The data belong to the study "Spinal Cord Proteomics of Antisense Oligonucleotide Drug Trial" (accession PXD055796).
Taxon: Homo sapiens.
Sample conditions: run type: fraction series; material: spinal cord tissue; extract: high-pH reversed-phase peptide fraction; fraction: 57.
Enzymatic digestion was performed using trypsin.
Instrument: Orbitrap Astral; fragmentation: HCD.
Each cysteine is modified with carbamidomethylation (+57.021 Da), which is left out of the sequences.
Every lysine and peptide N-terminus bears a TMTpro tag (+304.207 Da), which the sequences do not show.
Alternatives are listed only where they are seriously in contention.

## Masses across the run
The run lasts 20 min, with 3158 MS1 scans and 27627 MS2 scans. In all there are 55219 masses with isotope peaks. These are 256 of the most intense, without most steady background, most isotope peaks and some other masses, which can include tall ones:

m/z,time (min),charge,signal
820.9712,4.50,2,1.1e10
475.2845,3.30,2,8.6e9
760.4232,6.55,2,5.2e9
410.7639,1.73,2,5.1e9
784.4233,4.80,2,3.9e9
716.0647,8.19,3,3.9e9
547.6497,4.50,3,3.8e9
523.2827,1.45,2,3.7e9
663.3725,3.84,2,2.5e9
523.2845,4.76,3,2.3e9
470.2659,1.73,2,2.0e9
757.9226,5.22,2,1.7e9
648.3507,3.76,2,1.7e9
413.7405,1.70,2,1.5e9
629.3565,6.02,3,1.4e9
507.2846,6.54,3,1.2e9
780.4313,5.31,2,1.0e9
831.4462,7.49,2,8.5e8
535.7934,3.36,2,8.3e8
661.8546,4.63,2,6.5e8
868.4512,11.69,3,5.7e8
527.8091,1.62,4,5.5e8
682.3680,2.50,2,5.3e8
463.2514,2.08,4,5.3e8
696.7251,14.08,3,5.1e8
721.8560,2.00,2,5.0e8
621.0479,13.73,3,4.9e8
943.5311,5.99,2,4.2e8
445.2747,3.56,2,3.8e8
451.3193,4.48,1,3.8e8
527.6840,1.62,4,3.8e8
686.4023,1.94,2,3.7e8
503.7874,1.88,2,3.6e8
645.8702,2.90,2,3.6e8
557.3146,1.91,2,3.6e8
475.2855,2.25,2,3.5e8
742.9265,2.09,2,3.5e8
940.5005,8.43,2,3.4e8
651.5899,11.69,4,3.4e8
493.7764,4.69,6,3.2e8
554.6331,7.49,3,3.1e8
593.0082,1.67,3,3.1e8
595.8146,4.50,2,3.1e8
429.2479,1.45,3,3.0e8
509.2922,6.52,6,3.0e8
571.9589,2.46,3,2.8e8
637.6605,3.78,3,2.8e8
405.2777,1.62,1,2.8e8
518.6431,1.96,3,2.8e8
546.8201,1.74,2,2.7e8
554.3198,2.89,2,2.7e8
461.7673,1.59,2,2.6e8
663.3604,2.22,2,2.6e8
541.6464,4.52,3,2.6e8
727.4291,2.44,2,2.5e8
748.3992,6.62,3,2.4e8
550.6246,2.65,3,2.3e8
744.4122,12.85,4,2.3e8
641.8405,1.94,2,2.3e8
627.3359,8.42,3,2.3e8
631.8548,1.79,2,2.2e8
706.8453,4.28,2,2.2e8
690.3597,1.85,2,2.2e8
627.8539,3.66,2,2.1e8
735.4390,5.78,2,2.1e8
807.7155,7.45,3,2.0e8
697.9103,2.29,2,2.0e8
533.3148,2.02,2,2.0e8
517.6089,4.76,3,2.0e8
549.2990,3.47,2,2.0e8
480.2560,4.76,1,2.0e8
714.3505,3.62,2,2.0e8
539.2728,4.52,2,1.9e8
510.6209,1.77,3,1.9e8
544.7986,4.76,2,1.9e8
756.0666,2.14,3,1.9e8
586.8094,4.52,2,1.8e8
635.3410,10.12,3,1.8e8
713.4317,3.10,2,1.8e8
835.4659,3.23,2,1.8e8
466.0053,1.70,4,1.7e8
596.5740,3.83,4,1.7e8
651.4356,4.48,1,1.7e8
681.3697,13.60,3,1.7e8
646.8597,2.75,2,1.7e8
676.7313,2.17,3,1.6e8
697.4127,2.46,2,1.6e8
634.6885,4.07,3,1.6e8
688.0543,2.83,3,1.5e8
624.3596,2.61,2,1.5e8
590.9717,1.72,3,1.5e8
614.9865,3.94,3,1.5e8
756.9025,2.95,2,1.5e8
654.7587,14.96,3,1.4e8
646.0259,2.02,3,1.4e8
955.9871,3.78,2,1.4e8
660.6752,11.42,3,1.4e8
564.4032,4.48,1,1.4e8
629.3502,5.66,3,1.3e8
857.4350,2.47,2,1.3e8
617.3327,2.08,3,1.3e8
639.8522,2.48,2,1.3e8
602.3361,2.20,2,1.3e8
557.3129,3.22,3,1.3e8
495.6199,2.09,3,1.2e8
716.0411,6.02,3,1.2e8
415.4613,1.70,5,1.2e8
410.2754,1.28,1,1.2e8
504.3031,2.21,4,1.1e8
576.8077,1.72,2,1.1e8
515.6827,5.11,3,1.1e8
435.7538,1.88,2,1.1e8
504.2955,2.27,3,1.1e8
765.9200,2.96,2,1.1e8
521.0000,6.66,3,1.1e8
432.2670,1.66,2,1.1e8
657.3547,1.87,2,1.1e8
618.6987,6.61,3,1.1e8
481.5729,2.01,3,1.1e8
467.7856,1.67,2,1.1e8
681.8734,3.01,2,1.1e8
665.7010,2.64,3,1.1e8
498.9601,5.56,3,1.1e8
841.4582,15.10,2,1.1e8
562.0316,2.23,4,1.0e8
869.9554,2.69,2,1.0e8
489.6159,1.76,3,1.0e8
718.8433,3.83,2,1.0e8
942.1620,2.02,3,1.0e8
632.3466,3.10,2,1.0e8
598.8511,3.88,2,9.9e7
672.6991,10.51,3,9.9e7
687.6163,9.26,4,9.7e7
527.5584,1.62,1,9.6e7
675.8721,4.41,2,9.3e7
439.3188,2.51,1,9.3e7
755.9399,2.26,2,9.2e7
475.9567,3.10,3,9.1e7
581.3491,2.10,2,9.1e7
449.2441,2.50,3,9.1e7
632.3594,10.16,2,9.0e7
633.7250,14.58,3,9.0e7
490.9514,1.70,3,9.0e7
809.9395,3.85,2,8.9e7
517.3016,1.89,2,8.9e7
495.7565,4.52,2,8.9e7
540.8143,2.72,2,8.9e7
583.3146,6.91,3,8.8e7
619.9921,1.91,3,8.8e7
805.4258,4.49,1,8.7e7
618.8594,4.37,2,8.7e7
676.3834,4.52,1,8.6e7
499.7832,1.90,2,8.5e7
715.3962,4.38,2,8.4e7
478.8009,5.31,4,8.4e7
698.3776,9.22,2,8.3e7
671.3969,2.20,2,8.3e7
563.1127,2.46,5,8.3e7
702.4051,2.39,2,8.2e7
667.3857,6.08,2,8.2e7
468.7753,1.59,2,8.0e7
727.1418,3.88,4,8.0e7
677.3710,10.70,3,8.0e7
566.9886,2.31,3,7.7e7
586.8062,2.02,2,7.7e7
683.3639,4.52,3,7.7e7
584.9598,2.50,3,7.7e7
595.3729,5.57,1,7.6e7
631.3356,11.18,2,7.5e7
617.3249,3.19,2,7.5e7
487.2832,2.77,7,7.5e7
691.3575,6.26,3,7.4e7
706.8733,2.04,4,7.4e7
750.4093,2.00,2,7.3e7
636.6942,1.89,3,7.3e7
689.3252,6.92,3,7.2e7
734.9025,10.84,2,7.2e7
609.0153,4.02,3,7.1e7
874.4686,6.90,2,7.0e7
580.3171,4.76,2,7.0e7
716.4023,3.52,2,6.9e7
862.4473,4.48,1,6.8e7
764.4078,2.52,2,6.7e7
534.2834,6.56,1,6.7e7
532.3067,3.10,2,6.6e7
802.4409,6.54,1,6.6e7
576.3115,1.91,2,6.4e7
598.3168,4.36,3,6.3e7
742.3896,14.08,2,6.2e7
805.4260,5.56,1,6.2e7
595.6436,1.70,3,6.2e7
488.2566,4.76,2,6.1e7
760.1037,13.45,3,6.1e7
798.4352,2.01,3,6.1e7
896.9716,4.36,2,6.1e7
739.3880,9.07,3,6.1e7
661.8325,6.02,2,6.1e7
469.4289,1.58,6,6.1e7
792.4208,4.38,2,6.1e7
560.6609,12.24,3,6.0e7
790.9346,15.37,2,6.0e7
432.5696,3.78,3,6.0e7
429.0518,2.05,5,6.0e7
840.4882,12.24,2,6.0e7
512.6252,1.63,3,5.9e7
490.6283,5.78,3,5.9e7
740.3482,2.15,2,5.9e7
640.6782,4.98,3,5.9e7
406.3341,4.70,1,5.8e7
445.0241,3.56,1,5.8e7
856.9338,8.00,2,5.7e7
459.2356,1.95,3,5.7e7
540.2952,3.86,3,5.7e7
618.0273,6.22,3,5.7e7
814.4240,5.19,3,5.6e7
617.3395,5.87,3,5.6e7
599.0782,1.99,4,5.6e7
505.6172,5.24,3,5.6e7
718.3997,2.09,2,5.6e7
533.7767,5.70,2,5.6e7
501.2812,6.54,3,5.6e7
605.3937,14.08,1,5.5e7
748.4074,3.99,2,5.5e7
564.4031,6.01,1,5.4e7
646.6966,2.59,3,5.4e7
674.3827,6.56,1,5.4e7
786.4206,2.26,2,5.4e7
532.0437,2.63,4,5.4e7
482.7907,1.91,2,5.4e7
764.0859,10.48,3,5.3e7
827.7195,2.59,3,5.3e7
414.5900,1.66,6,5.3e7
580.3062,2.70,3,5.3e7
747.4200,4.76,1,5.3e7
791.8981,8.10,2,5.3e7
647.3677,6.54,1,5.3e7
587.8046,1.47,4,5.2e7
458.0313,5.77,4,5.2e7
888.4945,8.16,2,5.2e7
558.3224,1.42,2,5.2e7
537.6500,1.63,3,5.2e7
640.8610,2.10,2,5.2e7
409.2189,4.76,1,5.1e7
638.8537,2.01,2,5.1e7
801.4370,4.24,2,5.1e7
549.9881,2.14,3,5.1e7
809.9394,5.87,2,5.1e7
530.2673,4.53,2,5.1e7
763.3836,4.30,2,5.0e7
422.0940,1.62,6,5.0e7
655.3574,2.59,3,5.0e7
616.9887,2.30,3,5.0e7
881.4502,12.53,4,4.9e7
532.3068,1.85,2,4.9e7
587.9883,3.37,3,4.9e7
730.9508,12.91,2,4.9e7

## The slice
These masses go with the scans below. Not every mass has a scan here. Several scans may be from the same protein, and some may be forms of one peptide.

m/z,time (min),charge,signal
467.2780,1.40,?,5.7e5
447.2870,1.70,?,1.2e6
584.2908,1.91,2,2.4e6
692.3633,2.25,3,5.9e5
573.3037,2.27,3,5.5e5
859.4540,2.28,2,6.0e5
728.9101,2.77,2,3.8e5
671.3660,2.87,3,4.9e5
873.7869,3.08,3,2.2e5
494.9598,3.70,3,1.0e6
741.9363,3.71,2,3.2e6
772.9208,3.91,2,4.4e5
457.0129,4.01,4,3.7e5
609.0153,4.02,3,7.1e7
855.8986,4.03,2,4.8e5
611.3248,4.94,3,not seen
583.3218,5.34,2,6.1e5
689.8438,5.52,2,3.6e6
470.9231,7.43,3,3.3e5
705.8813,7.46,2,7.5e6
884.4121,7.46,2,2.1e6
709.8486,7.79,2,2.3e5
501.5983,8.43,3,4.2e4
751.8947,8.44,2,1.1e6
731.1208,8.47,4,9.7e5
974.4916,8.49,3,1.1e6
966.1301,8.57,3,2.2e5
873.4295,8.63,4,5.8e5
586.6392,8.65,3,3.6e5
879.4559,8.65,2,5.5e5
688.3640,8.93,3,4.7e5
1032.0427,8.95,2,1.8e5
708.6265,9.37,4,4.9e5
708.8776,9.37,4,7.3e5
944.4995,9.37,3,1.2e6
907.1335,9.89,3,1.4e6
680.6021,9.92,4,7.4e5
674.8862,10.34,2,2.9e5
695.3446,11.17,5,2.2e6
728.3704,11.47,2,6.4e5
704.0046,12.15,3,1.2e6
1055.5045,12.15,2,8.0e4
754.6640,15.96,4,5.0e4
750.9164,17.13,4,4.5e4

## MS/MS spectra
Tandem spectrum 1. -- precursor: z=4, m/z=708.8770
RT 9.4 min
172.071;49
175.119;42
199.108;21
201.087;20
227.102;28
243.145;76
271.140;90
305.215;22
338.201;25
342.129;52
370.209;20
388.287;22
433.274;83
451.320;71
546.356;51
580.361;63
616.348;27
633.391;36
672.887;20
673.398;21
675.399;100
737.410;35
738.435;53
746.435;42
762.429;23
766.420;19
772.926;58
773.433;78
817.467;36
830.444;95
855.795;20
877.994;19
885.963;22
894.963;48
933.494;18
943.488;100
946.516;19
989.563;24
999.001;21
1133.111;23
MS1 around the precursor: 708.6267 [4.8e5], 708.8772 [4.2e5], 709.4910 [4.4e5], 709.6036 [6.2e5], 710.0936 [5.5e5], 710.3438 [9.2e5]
Fragment matches: 175.12 y1 +R | 616.35 y11++ | 672.89 y12++ +L | 737.41 y13++ +E | 772.93 y14++ +A | 830.44 y15++ +D | 894.96 y16++ +E | 943.49 y17++ +P | 433.27 b1 +Q | 546.36 b2 +L | 675.40 b3 +E | 746.44 b4 +A | 817.47 b5 +A | 946.52 b6 +E | 885.96 y16-H2O++ | 999.00 y18-H2O++ | 199.11 internal EP-CO | 201.09 internal EA | 227.10 internal EP | 342.13 internal PED | 305.22 tag ion | 773.43 y14++ isotope
Candidate: QLEAAEPEDAELTFGSGRPQLLR as its M+1 isotope
Match confidence: secure

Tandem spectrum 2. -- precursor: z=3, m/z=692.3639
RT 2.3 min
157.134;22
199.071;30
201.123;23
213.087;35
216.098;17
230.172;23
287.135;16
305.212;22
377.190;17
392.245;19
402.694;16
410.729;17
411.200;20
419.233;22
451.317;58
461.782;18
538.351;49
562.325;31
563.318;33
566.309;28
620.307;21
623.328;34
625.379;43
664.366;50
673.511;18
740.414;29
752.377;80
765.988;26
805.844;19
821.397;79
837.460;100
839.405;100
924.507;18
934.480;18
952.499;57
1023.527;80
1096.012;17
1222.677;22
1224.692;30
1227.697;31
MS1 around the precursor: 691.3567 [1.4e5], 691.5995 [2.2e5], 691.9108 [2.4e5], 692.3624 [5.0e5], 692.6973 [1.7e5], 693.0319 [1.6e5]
Fragment matches: 451.32 y1 +K | 538.35 y2 +S | 625.38 y3 +S | 740.41 y4 +D | 837.46 y5 +P | 419.23 y5++ | 924.51 y6 +S | 392.25 b1 +S | 566.31 b3 +SS | 623.33 b4 +G | 752.38 b5 +E | 839.41 b6 +S | 952.50 b7 +L | 1023.53 b8 +A | 410.73 y5-NH3++ | 821.40 b6-H2O | 934.48 b7-H2O | 201.12 internal SL | 213.09 internal PD | 216.10 internal QS | 287.14 internal AQS | 305.21 tag ion
Candidate: SSSGESLAQSPDSSK
Match confidence: secure

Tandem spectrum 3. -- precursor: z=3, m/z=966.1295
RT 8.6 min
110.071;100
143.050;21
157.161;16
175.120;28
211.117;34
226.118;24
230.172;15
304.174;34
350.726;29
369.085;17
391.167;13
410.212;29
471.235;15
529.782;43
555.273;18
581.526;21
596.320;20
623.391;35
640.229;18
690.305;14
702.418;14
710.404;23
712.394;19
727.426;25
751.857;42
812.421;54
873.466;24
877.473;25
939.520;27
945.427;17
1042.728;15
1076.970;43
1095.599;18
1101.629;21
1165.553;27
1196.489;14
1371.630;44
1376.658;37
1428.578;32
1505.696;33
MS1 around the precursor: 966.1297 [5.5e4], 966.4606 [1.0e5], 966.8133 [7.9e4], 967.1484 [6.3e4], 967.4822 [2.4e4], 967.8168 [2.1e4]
Fragment matches: 175.12 y1 +R | 702.42 y6 | 1376.66 y11 | 1505.70 y12 +E | 710.40 b3 +EYL | 939.52 b5 +QT | 529.78 b6-H2O++ | 110.07 imm. H
Candidate: EYLQTHWEEEECQQDVSLLR
Match confidence: probable

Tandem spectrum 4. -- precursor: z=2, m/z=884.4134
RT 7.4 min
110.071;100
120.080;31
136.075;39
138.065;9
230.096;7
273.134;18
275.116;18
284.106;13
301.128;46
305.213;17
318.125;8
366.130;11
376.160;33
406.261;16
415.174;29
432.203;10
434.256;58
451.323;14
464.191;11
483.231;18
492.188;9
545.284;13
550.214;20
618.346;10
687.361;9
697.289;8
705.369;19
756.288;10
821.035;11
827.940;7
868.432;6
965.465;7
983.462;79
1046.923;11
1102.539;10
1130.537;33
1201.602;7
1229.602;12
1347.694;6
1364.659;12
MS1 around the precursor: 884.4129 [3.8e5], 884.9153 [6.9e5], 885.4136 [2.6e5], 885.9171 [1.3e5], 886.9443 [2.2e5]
Fragment matches: 376.16 y3 +HYG | 434.26 b1 +E | 618.35 b3 +PS | 705.37 b4 +S | 868.43 b5 +Y | 983.46 b6 +D | 1130.54 b7 +F | 1229.60 b8 +V | 687.36 b4-H2O | 965.47 b6-H2O | 406.26 a1 | 1102.54 a7 | 1201.60 a8 | 273.13 internal YH-CO | 301.13 internal YH | 366.13 internal SYD | 464.19 internal YHY | 550.21 internal PSSYD | 110.07 imm. H | 120.08 imm. F | 136.08 imm. Y | 305.21 tag ion
Candidate: EPSSYDFVYHYG
Match confidence: secure

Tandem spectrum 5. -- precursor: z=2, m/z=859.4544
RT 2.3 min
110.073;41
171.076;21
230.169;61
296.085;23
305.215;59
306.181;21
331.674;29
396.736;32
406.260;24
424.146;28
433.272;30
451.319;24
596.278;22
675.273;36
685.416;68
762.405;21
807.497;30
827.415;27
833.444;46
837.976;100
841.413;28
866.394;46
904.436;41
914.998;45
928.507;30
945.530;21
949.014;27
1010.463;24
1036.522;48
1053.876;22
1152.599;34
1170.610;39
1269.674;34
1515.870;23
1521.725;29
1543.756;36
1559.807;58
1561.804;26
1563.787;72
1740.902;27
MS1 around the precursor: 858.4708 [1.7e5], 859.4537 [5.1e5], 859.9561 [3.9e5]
Fragment matches: 451.32 y1 +K | 685.42 y3 +SF | 928.51 y5 +NE | 1170.61 y8 +GGQ | 433.27 b1 +Q | 904.44 b6 | 1152.60 y8-H2O | 305.22 tag ion
Candidate: QDGGQNESFK
Match confidence: secure

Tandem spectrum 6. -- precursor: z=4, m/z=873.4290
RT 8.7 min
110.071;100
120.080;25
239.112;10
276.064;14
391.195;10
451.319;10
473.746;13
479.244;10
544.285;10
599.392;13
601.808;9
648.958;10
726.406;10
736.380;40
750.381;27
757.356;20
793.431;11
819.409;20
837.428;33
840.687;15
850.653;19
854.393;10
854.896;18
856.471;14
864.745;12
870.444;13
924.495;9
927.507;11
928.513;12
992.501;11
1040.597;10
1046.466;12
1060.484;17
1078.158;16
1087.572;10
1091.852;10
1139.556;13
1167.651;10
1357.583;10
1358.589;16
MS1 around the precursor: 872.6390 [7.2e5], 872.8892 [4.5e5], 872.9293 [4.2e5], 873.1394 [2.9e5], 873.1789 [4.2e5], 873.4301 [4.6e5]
Fragment matches: 451.32 y1 +K | 856.47 y4 +EEF | 927.51 y5 +A | 1040.60 y6 +L | 736.38 b5 | 837.43 b6 +T | 1087.57 b8 +HL | 544.29 b8++ | 854.39 b14++ | 819.41 b6-H2O | 239.11 internal TH | 110.07 imm. H | 120.08 imm. F | 854.90 b14++ isotope | 928.51 y5 isotope
Candidate: STAGDTHLGGEDFDN(deam)RM(ox)VSHLAEEFK as its M+2 isotope
Match confidence: probable

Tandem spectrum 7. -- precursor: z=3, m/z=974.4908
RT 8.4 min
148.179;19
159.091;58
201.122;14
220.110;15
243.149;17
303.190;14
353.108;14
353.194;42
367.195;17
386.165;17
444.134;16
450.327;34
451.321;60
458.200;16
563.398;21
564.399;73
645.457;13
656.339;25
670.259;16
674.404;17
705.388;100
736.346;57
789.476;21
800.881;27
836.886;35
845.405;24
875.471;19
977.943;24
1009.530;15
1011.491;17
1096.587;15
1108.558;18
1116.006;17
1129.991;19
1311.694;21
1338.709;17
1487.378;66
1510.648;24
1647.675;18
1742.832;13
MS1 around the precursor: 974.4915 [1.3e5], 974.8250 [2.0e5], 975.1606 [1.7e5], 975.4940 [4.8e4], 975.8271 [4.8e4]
Fragment matches: 451.32 y1 +K | 564.40 y2 +L | 705.39 b3 +RED | 353.19 b3++ | 656.34 b8++ | 736.35 b9++ +C | 800.88 b10++ +E | 1742.83 b12 +AA | 1129.99 b17++ | 1108.56 b7-NH3 | 977.94 b14-H2O++ | 386.17 internal DGNV | 159.09 imm. W
Candidate: REDSGLYWCEAATEDGNVLK
Match confidence: probable

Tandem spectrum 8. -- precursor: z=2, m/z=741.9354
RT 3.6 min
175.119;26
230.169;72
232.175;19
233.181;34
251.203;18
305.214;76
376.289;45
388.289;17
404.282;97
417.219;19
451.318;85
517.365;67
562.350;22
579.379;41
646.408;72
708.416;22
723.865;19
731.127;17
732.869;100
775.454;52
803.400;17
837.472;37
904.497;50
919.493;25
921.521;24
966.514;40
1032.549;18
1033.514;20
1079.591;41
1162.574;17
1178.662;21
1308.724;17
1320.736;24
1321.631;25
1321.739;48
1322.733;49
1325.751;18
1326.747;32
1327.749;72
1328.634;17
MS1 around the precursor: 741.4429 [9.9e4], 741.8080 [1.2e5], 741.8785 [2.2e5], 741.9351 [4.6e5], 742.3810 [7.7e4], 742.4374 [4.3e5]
Fragment matches: 451.32 y1 +K | 579.38 y2 +Q | 708.42 y3 +E | 837.47 y4 +E | 966.51 y5 +E | 1079.59 y6 +L | 404.28 b1 +V | 517.37 b2 +L | 646.41 b3 +E | 775.45 b4 +E | 904.50 b5 +E | 1032.55 b6 +Q | 562.35 y2-NH3 | 376.29 a1 | 305.21 tag ion
Candidate: VLEEEQK
Match confidence: secure

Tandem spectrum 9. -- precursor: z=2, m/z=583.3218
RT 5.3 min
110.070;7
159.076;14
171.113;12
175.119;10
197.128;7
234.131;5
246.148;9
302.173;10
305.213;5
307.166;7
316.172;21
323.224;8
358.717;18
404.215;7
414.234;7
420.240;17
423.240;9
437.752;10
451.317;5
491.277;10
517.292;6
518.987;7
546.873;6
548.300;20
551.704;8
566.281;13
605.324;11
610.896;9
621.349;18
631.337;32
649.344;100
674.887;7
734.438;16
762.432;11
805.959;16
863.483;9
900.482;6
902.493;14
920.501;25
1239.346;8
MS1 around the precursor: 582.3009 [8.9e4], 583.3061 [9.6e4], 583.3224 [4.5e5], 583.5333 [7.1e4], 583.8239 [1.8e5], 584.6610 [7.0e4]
Fragment matches: 246.15 y2 +LN | 404.22 y4 +TG | 517.29 y5 +I | 420.24 b1 +D | 491.28 b2 +A | 548.30 b3 +G | 649.34 b4 +T | 762.43 b5 +I | 863.48 b6 +T | 920.50 b7 +G | 631.34 b4-H2O | 902.49 b7-H2O | 621.35 a4 | 734.44 a5 | 159.08 internal GT | 171.11 internal GL | 305.21 tag ion
Candidate: DAGTITGLN
Match confidence: secure

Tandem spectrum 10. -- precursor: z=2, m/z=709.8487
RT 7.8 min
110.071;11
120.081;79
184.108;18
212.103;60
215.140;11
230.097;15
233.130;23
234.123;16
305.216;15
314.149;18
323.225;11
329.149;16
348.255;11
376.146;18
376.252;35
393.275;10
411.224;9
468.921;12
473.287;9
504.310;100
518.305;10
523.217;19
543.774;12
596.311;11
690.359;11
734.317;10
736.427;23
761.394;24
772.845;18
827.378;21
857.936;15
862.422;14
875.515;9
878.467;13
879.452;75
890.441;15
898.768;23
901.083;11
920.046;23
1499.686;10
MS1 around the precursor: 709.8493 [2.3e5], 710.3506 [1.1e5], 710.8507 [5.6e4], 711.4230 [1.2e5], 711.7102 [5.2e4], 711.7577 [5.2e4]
Fragment matches: 329.15 y2 +FY | 376.25 b1 +A | 504.31 b2 +Q | 879.45 b5 +PYD | 523.22 y4-NH3 | 862.42 b5-NH3 | 348.26 a1 | 184.11 internal PN-CO | 212.10 internal PN | 734.32 internal PYDPNF | 120.08 imm. F | 305.22 tag ion
Candidate: AQPYDPNFY
Match confidence: secure

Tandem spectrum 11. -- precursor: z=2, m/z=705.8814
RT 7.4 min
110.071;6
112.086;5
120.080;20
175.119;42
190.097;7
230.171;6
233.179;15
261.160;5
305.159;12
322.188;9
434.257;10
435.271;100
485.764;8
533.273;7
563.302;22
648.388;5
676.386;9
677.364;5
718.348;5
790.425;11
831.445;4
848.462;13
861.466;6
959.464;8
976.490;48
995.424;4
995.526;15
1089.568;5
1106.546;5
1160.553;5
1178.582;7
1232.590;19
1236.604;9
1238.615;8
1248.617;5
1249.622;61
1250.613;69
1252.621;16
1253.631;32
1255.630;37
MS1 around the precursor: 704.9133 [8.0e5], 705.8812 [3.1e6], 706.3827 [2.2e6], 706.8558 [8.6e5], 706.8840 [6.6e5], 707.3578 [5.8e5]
Fragment matches: 175.12 y1 +R | 322.19 y2 +F | 435.27 y3 +L | 848.46 y7 | 434.26 b1 +E | 563.30 b2 +E | 676.39 b3 +L | 790.43 b4 +N | 861.47 b5 +A | 976.49 b6 +D | 1089.57 b7 +L | 305.16 y2-NH3 | 533.27 y4-NH3 | 718.35 y6-NH3 | 959.46 b6-NH3 | 648.39 a3 | 261.16 internal LF | 112.09 imm. R-NH3 | 120.08 imm. F
Candidate: EELNADLFR
Match confidence: secure

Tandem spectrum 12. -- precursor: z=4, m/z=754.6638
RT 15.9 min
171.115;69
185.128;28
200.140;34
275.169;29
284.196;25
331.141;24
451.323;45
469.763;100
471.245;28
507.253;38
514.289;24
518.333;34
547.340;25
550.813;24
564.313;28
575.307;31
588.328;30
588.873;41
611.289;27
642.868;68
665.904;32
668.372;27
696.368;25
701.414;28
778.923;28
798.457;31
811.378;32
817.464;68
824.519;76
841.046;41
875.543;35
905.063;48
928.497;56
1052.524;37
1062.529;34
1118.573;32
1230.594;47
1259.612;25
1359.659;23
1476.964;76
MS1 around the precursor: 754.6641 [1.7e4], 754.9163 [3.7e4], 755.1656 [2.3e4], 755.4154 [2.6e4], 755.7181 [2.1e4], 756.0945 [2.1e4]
Fragment matches: 451.32 y1 +K | 668.37 y3 +GC | 928.50 y5 +IM(ox) | 514.29 y6++ +V | 547.34 b2 +LE | 701.41 b4 +PG | 1118.57 b8
Candidate: LEPGSVCAVFGLGGVGLAVIM(ox)GCK
Match confidence: probable

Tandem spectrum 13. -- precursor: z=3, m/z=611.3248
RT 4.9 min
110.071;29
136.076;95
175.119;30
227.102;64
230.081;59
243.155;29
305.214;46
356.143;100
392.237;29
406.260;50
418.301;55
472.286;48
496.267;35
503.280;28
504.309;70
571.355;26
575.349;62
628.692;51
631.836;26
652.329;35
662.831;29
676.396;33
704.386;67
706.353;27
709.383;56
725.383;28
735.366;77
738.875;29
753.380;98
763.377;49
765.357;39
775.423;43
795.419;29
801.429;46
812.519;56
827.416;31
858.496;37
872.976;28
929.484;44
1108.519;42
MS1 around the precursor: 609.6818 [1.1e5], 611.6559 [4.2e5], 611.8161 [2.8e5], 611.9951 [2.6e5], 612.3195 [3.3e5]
Fragment matches: 175.12 y1 +R | 472.29 y4 +PTV | 571.36 y5 +V | 418.30 b1 +L | 392.24 b4++ +HID | 110.07 imm. H | 305.21 tag ion
Candidate: LHIDEM(ox)DSVPTVR
Match confidence: probable

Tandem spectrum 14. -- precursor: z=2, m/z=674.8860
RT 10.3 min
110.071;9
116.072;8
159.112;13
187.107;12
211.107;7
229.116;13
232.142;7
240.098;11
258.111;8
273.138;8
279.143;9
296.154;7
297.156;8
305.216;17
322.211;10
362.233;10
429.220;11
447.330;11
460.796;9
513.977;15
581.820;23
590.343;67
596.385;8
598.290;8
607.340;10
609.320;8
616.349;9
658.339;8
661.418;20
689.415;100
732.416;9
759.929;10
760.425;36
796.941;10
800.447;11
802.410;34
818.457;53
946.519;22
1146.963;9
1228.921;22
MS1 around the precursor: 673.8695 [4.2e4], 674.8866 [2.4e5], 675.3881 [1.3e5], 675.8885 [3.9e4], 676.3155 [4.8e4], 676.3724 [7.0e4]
Fragment matches: 362.23 b1 +G | 590.34 b3 +ID | 689.42 b4 +V | 818.46 b5 +E | 946.52 b6 +Q | 800.45 b5-H2O | 447.33 a2 | 661.42 a4 | 159.11 internal VS-CO | 187.11 internal VS | 229.12 internal ID | 240.10 internal EQ-H2O | 258.11 internal EQ | 305.22 tag ion
Candidate: GIDVEQVSVV
Match confidence: probable

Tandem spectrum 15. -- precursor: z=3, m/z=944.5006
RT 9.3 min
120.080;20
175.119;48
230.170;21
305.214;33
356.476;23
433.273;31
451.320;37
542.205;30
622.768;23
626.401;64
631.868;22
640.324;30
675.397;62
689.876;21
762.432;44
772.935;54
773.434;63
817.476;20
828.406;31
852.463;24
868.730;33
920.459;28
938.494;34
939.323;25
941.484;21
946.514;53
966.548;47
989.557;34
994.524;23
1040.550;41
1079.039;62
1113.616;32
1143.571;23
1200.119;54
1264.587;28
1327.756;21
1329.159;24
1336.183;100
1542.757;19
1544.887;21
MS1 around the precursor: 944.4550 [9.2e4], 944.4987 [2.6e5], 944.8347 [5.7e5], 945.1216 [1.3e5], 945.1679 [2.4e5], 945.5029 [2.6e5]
Fragment matches: 175.12 y1 +R | 626.40 y5 | 772.94 y14++ | 1079.04 y20++ | 1143.57 y21++ +E | 1200.12 y22++ +L | 433.27 b1 +Q | 675.40 b3 +LE | 817.48 b5 +AA | 946.51 b6 +E | 966.55 y9-NH3 | 1113.62 y10-NH3 | 1327.76 y12-NH3 | 938.49 precursor-H2O+++ | 542.21 internal PEDAE | 120.08 imm. F | 305.21 tag ion | 773.43 y14++ isotope
Candidate: QLEAAEPEDAELTFGSGRPQLLR
Match confidence: probable

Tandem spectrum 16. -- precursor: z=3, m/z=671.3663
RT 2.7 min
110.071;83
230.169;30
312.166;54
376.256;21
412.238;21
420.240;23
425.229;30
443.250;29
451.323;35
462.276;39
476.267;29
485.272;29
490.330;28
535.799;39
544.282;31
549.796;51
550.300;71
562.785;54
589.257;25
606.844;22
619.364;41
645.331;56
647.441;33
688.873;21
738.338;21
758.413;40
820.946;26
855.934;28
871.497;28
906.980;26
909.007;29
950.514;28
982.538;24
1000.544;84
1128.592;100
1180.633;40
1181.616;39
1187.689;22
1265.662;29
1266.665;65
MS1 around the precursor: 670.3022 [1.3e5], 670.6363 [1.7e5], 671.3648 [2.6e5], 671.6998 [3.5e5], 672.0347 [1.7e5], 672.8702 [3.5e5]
Fragment matches: 544.28 y5 | 645.33 y6 +T | 758.41 y7 +I | 871.50 y8 +I | 1000.54 y9 +E | 1128.59 y11 +GA | 1265.66 y12 +H | 376.26 b1 +A | 312.17 y3-NH3 | 982.54 y9-H2O | 110.07 imm. H | 1266.67 y12 isotope
Candidate: ARVDHGAEIITQSPGR as its M+1 isotope
Match confidence: probable

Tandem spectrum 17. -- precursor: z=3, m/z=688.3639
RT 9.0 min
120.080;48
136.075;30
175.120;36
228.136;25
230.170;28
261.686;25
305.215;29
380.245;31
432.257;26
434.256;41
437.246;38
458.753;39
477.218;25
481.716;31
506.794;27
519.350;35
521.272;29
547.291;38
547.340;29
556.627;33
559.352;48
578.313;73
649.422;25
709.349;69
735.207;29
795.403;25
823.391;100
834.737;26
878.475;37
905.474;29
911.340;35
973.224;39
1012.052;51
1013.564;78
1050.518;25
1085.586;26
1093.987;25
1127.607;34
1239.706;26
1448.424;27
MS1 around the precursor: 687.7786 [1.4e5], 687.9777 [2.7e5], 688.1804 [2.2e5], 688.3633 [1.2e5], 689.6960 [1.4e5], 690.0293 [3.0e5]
Fragment matches: 175.12 y1 +R | 559.35 y5 | 458.75 y8++ +EVE | 1013.56 y9 +P | 1127.61 y10 +N | 434.26 b1 +E | 578.31 b3 +SG | 709.35 b4 +M | 823.39 b5 +N | 1050.52 b7 +LN | 795.40 a5 | 305.22 tag ion
Candidate: ESGMNLNPEVEGTLIR
Match confidence: secure

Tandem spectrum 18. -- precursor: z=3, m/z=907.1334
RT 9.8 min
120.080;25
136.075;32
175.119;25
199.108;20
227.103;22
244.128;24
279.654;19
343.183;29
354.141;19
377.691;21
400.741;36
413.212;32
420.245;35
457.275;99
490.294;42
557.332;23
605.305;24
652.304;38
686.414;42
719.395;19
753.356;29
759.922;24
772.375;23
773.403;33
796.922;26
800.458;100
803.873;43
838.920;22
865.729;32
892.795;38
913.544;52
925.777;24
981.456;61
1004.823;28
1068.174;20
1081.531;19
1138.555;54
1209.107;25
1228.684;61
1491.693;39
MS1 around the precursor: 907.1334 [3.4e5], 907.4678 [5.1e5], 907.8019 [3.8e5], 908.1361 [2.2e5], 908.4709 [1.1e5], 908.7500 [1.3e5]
Fragment matches: 175.12 y1 +R | 652.30 y5 | 753.36 y6 +T | 981.46 y8 +EV | 1491.69 y13 | 803.87 y14++ +D | 490.29 b2 +QG | 686.41 b4 +PV | 800.46 b5 +N | 913.54 b6 +L | 1228.68 b9 +LSD | 199.11 internal PE-CO | 227.10 internal PE | 136.08 imm. Y
Candidate: QGPVNLLSDPEQGVEVTGQYER
Match confidence: probable

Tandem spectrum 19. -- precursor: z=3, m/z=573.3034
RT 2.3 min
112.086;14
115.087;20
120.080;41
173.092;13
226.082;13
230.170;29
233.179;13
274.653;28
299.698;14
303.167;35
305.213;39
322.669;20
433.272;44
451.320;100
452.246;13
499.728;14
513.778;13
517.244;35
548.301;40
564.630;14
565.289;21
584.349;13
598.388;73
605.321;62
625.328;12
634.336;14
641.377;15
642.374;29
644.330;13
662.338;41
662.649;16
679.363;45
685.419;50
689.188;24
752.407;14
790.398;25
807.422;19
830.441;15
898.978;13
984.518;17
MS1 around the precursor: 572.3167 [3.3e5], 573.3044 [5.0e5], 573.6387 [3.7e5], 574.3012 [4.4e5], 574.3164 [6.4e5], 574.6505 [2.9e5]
Same neutral mass as scan 5, at another charge and at about the same time. Recurring here: that scan's b1, y1 and y3.
Fragment matches: 451.32 y1 +K | 598.39 y2 +F | 299.70 y2++ | 685.42 y3 +S | 433.27 b1 +Q | 548.30 b2 +D | 605.32 b3 +G | 662.34 b4 +G | 790.40 b5 +Q | 644.33 b4-H2O | 120.08 imm. F | 305.21 tag ion
Candidate: QDGGQNESFK
Match confidence: secure

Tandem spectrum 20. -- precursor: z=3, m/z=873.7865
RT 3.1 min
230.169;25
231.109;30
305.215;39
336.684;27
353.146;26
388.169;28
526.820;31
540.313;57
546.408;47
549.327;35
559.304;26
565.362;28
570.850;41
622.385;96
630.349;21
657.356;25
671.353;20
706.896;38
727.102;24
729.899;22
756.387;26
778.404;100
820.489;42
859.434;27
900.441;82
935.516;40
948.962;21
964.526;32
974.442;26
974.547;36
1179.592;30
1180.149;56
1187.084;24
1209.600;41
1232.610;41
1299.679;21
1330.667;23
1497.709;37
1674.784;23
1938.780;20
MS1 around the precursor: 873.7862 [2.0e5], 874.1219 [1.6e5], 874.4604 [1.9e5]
Fragment matches: 565.36 y2 +NK | 622.39 y3 +G | 820.49 y5 +PT | 935.52 y6 +D | 1179.59 y8 +DE | 549.33 b7++ | 671.35 b9++ +DE | 778.40 b11++ +VD | 900.44 b13++ +ED | 948.96 b14++ +P | 540.31 b7-H2O++ | 546.41 a2 | 305.22 tag ion
Candidate: RLPPNTNDEVDEDPTGNK
Match confidence: secure

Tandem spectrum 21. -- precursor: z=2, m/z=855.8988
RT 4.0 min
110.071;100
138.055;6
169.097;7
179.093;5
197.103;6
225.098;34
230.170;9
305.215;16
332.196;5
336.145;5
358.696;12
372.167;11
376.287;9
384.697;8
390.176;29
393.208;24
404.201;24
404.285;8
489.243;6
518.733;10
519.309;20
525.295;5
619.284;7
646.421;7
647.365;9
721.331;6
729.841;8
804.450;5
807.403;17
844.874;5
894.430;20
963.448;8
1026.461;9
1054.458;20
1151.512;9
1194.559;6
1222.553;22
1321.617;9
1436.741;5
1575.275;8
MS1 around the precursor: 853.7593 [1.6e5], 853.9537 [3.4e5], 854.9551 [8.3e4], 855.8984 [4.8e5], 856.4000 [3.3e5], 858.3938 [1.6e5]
Fragment matches: 390.18 y3 +HSF | 489.24 y4 +V | 404.29 b1 +V | 519.31 b2 +D | 647.37 b3 +Q | 807.40 b4 +C | 894.43 b5 +S | 1054.46 b6 +C | 1151.51 b7 +P | 1222.55 b8 +A | 1321.62 b9 +V | 729.84 b10++ +H | 372.17 y3-H2O | 721.33 b10-NH3++ | 376.29 a1 | 1026.46 a6 | 1194.56 a8 | 169.10 internal PA | 197.10 internal HS-CO | 225.10 internal HS | 110.07 imm. H | 305.22 tag ion
Candidate: VDQCSCPAVHSF
Match confidence: secure

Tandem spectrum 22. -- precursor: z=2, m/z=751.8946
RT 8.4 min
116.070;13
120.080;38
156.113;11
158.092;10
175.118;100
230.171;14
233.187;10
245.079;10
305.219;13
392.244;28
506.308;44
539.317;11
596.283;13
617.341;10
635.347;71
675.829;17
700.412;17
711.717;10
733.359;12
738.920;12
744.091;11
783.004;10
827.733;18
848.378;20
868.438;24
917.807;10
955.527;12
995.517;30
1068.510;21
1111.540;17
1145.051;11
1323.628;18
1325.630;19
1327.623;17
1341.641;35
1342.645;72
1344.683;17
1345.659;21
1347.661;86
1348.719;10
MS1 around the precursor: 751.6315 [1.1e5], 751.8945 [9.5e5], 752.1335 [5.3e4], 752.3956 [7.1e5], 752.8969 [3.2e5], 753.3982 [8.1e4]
Fragment matches: 175.12 y1 +R | 506.31 y4 +AFI | 635.35 y5 +E | 1111.54 y9 | 392.24 b1 +S | 539.32 b2 +F | 868.44 b5 +VDD | 1068.51 b7 +EA | 158.09 y1-NH3 | 617.34 y5-H2O | 733.36 y6-NH3 | 848.38 y7-NH3 | 245.08 internal DE | 120.08 imm. F
Candidate: SFVDDEAFIR
Match confidence: secure

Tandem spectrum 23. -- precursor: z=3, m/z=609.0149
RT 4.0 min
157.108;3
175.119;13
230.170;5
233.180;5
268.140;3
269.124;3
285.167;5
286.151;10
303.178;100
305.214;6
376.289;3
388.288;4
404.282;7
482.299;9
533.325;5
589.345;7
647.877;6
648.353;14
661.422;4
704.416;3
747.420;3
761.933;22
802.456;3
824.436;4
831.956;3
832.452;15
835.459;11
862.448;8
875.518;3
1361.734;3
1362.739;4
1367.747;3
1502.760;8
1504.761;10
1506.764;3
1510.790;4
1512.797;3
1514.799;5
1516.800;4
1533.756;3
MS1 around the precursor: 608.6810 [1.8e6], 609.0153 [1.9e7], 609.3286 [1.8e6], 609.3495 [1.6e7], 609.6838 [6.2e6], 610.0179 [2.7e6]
Fragment matches: 175.12 y1 +R | 303.18 y2 +Q | 482.30 y5++ +KLD | 589.35 y7++ +VD | 404.28 b1 +V | 533.33 b2 +E | 648.35 b3 +D | 747.42 b4 +V | 862.45 b5 +D | 647.88 b6++ +K | 704.42 b7++ +L | 761.93 b8++ +D | 157.11 y1-H2O | 285.17 y2-H2O | 286.15 y2-NH3 | 376.29 a1 | 661.42 internal DKL | 305.21 tag ion
Candidate: VEDVDKLDQR
Match confidence: secure

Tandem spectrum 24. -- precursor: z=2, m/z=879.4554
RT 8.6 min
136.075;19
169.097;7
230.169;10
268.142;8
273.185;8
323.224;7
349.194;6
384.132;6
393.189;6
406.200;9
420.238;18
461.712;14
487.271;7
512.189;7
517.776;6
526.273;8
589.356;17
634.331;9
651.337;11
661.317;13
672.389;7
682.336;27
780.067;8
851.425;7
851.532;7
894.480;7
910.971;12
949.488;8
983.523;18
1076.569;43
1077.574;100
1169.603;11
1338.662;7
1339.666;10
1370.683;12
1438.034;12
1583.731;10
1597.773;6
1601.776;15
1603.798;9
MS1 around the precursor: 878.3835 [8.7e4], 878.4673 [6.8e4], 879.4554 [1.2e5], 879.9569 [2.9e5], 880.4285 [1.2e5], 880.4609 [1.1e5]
Fragment matches: 1076.57 y9 | 1338.66 y11 +FD | 420.24 b1 +D | 682.34 b3 +FD | 949.49 b6 +PAV | 661.32 y11-NH3++ | 136.08 imm. Y | 1339.67 y11 isotope
Candidate: DFDPAVTEYIQR
Match confidence: probable

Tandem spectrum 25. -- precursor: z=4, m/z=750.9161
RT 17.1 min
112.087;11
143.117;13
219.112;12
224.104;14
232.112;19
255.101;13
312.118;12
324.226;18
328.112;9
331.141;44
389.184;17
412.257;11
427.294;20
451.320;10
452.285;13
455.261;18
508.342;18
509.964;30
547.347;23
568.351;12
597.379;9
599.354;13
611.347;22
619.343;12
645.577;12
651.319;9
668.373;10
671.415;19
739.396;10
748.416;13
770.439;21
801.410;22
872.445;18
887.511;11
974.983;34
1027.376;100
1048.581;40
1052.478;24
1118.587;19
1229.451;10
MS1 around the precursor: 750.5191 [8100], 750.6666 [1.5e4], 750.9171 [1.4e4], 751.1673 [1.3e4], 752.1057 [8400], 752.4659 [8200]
Fragment matches: 451.32 y1 +K | 611.35 y2 +C | 668.37 y3 +G | 547.35 b2 +LE | 887.51 b6 | 1118.59 b8 +CA | 770.44 b5-H2O
Candidate: LEPGSVCAVFGLGGVGLAVIMGCK as its M+1 isotope
Match confidence: probable

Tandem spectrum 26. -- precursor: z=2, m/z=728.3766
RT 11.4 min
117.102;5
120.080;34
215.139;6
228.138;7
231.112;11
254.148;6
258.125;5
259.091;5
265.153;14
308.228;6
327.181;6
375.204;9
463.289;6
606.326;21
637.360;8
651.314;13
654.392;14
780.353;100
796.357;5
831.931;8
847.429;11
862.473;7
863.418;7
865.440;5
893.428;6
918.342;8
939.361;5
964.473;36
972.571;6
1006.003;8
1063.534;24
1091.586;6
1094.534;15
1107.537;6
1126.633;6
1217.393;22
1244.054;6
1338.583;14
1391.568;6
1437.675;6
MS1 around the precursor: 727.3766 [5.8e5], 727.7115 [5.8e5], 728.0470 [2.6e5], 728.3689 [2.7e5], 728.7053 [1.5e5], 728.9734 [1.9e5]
Fragment matches: 265.15 y2 +FV | 651.31 b3 +CGE | 780.35 b4 +E | 893.43 b5 +I | 964.47 b6 +A | 1063.53 b7 +V | 375.20 y3-H2O | 865.44 a5 | 259.09 internal EE | 120.08 imm. F
Candidate: CGEEIAVQFV
Match confidence: secure

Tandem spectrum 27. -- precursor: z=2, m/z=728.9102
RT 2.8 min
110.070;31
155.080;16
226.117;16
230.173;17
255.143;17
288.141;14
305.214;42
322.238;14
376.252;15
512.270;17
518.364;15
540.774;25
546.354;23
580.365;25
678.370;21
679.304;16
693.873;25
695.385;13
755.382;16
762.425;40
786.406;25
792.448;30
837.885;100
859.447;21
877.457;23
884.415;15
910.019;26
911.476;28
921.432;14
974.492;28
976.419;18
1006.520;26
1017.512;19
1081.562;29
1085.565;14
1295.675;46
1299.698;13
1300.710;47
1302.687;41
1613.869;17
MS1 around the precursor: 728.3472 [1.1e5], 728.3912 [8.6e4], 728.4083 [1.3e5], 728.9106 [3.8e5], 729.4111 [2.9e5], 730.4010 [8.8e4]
Fragment matches: 580.37 y2 +EK | 695.39 y3 +D | 911.48 y5 +TD | 1081.56 y7 +GL | 376.25 b1 +A | 546.35 b3 +GL | 762.43 b5 +TD | 877.46 b6 +D | 1006.52 b7 +E | 678.37 y3-NH3 | 859.45 b6-H2O | 518.36 a3 | 305.21 tag ion
Candidate: AGLTDDEK
Match confidence: probable

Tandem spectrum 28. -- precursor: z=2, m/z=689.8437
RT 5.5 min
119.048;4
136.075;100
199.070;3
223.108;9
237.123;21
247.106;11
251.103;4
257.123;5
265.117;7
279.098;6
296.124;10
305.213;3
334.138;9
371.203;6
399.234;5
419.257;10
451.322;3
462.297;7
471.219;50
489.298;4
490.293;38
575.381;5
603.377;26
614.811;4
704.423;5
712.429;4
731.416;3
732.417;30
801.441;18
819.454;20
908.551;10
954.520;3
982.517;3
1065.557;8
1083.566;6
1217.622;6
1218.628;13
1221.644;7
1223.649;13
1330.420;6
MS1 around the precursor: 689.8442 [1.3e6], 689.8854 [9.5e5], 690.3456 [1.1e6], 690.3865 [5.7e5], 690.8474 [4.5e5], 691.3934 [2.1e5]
Fragment matches: 296.12 y2 +YN | 419.26 b1 +N | 490.29 b2 +A | 603.38 b3 +L | 732.42 b4 +E | 819.45 b5 +S | 982.52 b6 +Y | 1083.57 b7 +T | 279.10 y2-NH3 | 801.44 b5-H2O | 1065.56 b7-H2O | 462.30 a2 | 575.38 a3 | 704.42 a4 | 954.52 a6 | 223.11 internal SY-CO | 237.12 internal YT-CO | 247.11 internal YT-H2O | 251.10 internal SY | 265.12 internal YT | 136.08 imm. Y | 305.21 tag ion
Candidate: NALESYTYN
Match confidence: secure

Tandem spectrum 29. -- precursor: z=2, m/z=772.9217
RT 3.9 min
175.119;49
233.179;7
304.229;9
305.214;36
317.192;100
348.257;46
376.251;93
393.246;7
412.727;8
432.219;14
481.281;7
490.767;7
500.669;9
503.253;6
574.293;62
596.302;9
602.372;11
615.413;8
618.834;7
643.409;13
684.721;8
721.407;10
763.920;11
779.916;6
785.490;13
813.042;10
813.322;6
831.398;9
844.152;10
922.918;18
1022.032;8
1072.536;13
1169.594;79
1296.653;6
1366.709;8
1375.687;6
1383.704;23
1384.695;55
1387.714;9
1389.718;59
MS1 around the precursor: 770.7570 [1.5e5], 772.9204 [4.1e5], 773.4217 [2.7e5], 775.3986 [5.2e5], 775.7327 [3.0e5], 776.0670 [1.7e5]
Fragment matches: 175.12 y1 +R | 317.19 y3 +AA | 432.22 y4 +D | 503.25 y5 +A | 574.29 y6 +A | 831.40 y9 +AAD | 1072.54 y12 +GLA | 1169.59 y13 +P | 376.25 b1 +A | 643.41 b4 +PGL | 785.49 b6 +AA | 348.26 a1 | 615.41 a4 | 763.92 precursor-H2O++ | 305.21 tag ion
Candidate: APGLAAADAADAAR
Match confidence: secure

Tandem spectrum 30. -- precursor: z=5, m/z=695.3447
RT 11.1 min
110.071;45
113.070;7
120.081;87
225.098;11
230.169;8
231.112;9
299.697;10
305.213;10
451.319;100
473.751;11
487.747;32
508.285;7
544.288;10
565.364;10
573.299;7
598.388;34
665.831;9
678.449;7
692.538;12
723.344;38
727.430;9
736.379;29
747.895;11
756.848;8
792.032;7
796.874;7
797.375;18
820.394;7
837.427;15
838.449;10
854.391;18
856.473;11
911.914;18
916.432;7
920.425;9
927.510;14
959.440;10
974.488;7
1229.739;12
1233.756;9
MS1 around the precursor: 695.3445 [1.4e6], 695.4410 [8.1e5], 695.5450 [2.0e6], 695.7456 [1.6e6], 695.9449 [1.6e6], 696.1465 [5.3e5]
Fragment matches: 451.32 y1 +K | 598.39 y2 +F | 299.70 y2++ | 727.43 y3 +E | 856.47 y4 +E | 927.51 y5 +A | 747.90 y10++ | 736.38 b5 | 837.43 b6 +T | 974.49 b7 +H | 487.75 b7++ | 544.29 b8++ +L | 665.83 b11++ +GGE | 723.34 b12++ +D | 796.87 b13++ +F | 854.39 b14++ +D | 911.91 b15++ +N(deam) | 225.10 internal SH | 110.07 imm. H | 120.08 imm. F | 305.21 tag ion
Candidate: STAGDTHLGGEDFDN(deam)RMVSHLAEEFK
Match confidence: favoured
Next best: STAGDTHLGGEDFDNR(cit)MVSHLAEEFK - outside chance
The peaks do not settle the modification site.

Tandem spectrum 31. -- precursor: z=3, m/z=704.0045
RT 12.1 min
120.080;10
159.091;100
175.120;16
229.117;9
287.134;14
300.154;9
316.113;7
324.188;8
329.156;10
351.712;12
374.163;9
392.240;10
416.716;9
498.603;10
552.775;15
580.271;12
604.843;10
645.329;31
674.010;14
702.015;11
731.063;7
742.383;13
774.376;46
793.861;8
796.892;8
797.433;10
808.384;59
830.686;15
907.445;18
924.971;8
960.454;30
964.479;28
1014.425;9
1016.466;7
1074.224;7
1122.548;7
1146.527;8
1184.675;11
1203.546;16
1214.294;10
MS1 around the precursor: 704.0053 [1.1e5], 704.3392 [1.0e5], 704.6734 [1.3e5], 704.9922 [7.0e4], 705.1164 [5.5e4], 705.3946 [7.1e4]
Fragment matches: 175.12 y1 +R | 645.33 y6 | 774.38 y7 +E | 960.45 y8 +W | 1146.53 y9 +W | 1203.55 y10 +G | 580.27 b2 +DC | 808.38 b4 +ID | 907.45 b5 +V | 964.48 b6 +G | 329.16 y3-NH3 | 392.24 a1 | 229.12 internal ID | 300.15 internal GEL | 316.11 internal EGE | 159.09 imm. W
Candidate: DCIDVGWWEGELNGR
Match confidence: secure

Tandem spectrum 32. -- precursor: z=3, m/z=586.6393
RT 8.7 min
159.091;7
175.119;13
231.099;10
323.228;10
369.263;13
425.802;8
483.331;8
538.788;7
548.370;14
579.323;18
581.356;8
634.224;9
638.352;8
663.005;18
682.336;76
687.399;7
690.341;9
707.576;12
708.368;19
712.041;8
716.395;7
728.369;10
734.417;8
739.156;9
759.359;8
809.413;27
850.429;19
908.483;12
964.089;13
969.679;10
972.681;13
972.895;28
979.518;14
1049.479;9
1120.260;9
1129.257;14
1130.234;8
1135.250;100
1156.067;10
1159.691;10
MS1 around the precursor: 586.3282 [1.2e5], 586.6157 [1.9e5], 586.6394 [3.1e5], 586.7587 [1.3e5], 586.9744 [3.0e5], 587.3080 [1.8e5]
Fragment matches: 175.12 y1 +R | 579.32 y4 +YIQ | 708.37 y5 +E | 809.41 y6 +T | 908.48 y7 +V | 979.52 y8 +A | 538.79 y9++ +P | 682.34 b3 +DFD | 850.43 b5 +PA
Candidate: DFDPAVTEYIQR
Match confidence: secure

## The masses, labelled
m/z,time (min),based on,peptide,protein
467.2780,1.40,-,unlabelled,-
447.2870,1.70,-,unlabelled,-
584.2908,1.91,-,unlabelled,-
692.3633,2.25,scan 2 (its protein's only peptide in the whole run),SSSGESLAQSPDSSK,CCSER2 (rests on one peptide)
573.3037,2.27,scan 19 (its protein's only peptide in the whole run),QDGGQNESFK,DDX46 (rests on one peptide)
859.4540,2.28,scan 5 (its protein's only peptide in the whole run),QDGGQNESFK,DDX46 (rests on one peptide)
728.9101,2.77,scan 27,AGLTDDEK,ENOPH1
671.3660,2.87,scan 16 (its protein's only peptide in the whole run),ARVDHGAEIITQSPGR as its M+1 isotope,MAP2 (rests on one peptide)
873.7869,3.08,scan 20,RLPPNTNDEVDEDPTGNK,SF3B3
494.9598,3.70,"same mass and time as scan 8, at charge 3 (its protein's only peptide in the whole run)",VLEEEQK,COQ9 (rests on one peptide)
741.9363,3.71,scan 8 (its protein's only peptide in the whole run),VLEEEQK,COQ9 (rests on one peptide)
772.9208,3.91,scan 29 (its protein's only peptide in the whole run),APGLAAADAADAAR,MAGI2 (rests on one peptide)
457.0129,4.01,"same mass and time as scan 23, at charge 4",VEDVDKLDQR,PYGM
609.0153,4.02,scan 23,VEDVDKLDQR,PYGM
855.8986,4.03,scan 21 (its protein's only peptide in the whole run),VDQCSCPAVHSF,SBSPON (rests on one peptide)
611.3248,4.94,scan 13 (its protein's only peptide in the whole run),LHIDEM(ox)DSVPTVR,VCAM1 (rests on one peptide)
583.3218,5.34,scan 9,DAGTITGLN,HSPA2
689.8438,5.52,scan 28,NALESYTYN,HSPA2
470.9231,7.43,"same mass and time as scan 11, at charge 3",EELNADLFR,HSPA2 (or a close relative)
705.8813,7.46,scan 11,EELNADLFR,HSPA2 (or a close relative)
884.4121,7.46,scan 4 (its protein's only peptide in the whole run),EPSSYDFVYHYG,ELMO2 (rests on one peptide)
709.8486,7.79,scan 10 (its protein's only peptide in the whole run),AQPYDPNFY,HNRNPK (rests on one peptide)
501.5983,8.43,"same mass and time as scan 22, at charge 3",SFVDDEAFIR,PYGM
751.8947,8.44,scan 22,SFVDDEAFIR,PYGM
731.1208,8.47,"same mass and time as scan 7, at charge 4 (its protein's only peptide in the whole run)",REDSGLYWCEAATEDGNVLK,FCGR1A (rests on one peptide)
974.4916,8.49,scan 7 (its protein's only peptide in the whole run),REDSGLYWCEAATEDGNVLK,FCGR1A (rests on one peptide)
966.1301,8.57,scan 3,EYLQTHWEEEECQQDVSLLR,ENOPH1
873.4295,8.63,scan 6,STAGDTHLGGEDFDN(deam)RM(ox)VSHLAEEFK as its M+2 isotope,HSPA2
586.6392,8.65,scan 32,DFDPAVTEYIQR,FBP1
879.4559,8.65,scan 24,DFDPAVTEYIQR,FBP1
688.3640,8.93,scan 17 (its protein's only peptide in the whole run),ESGMNLNPEVEGTLIR,MRRF (rests on one peptide)
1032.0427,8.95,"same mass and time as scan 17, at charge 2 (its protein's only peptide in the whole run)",ESGMNLNPEVEGTLIR,MRRF (rests on one peptide)
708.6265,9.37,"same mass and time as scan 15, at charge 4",QLEAAEPEDAELTFGSGRPQLLR,KANK4
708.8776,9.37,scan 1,QLEAAEPEDAELTFGSGRPQLLR as its M+1 isotope,KANK4
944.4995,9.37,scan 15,QLEAAEPEDAELTFGSGRPQLLR,KANK4
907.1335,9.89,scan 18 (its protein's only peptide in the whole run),QGPVNLLSDPEQGVEVTGQYER,ITIH4 (rests on one peptide)
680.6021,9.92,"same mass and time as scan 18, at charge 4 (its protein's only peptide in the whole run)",QGPVNLLSDPEQGVEVTGQYER,ITIH4 (rests on one peptide)
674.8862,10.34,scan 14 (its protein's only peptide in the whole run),GIDVEQVSVV,DDX19A (or a close relative) (rests on one peptide)
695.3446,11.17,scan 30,STAGDTHLGGEDFDN(deam)RMVSHLAEEFK (site uncertain),HSPA2
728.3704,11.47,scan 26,CGEEIAVQFV,PHGDH
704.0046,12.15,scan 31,DCIDVGWWEGELNGR,SH3KBP1
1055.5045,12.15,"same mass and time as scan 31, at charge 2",DCIDVGWWEGELNGR,SH3KBP1
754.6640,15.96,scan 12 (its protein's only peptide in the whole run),LEPGSVCAVFGLGGVGLAVIM(ox)GCK,ADH5 (rests on one peptide)
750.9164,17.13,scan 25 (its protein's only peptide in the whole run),LEPGSVCAVFGLGGVGLAVIMGCK as its M+1 isotope,ADH5 (rests on one peptide)

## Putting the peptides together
- Scans 3 and 27: 2 peptides of Enolase-phosphatase E1 (ENOPH1, Q9UHY7). These scans cover residues 41-60 and 236-243 of its 261 residues.
- Scans 6, 9, 11, 28 and 30: 4 peptides of Heat shock-related 70 kDa protein 2 (HSPA2, P54652). These scans cover residues 161-169, 224-249, 306-314 and 543-551 of its 639 residues. 1 of the peptides could also come from a close relative.
- Scans 22 and 23: 2 peptides of Glycogen phosphorylase, muscle form (PYGM, P11217). These scans cover residues 524-533 and 716-725 of its 842 residues.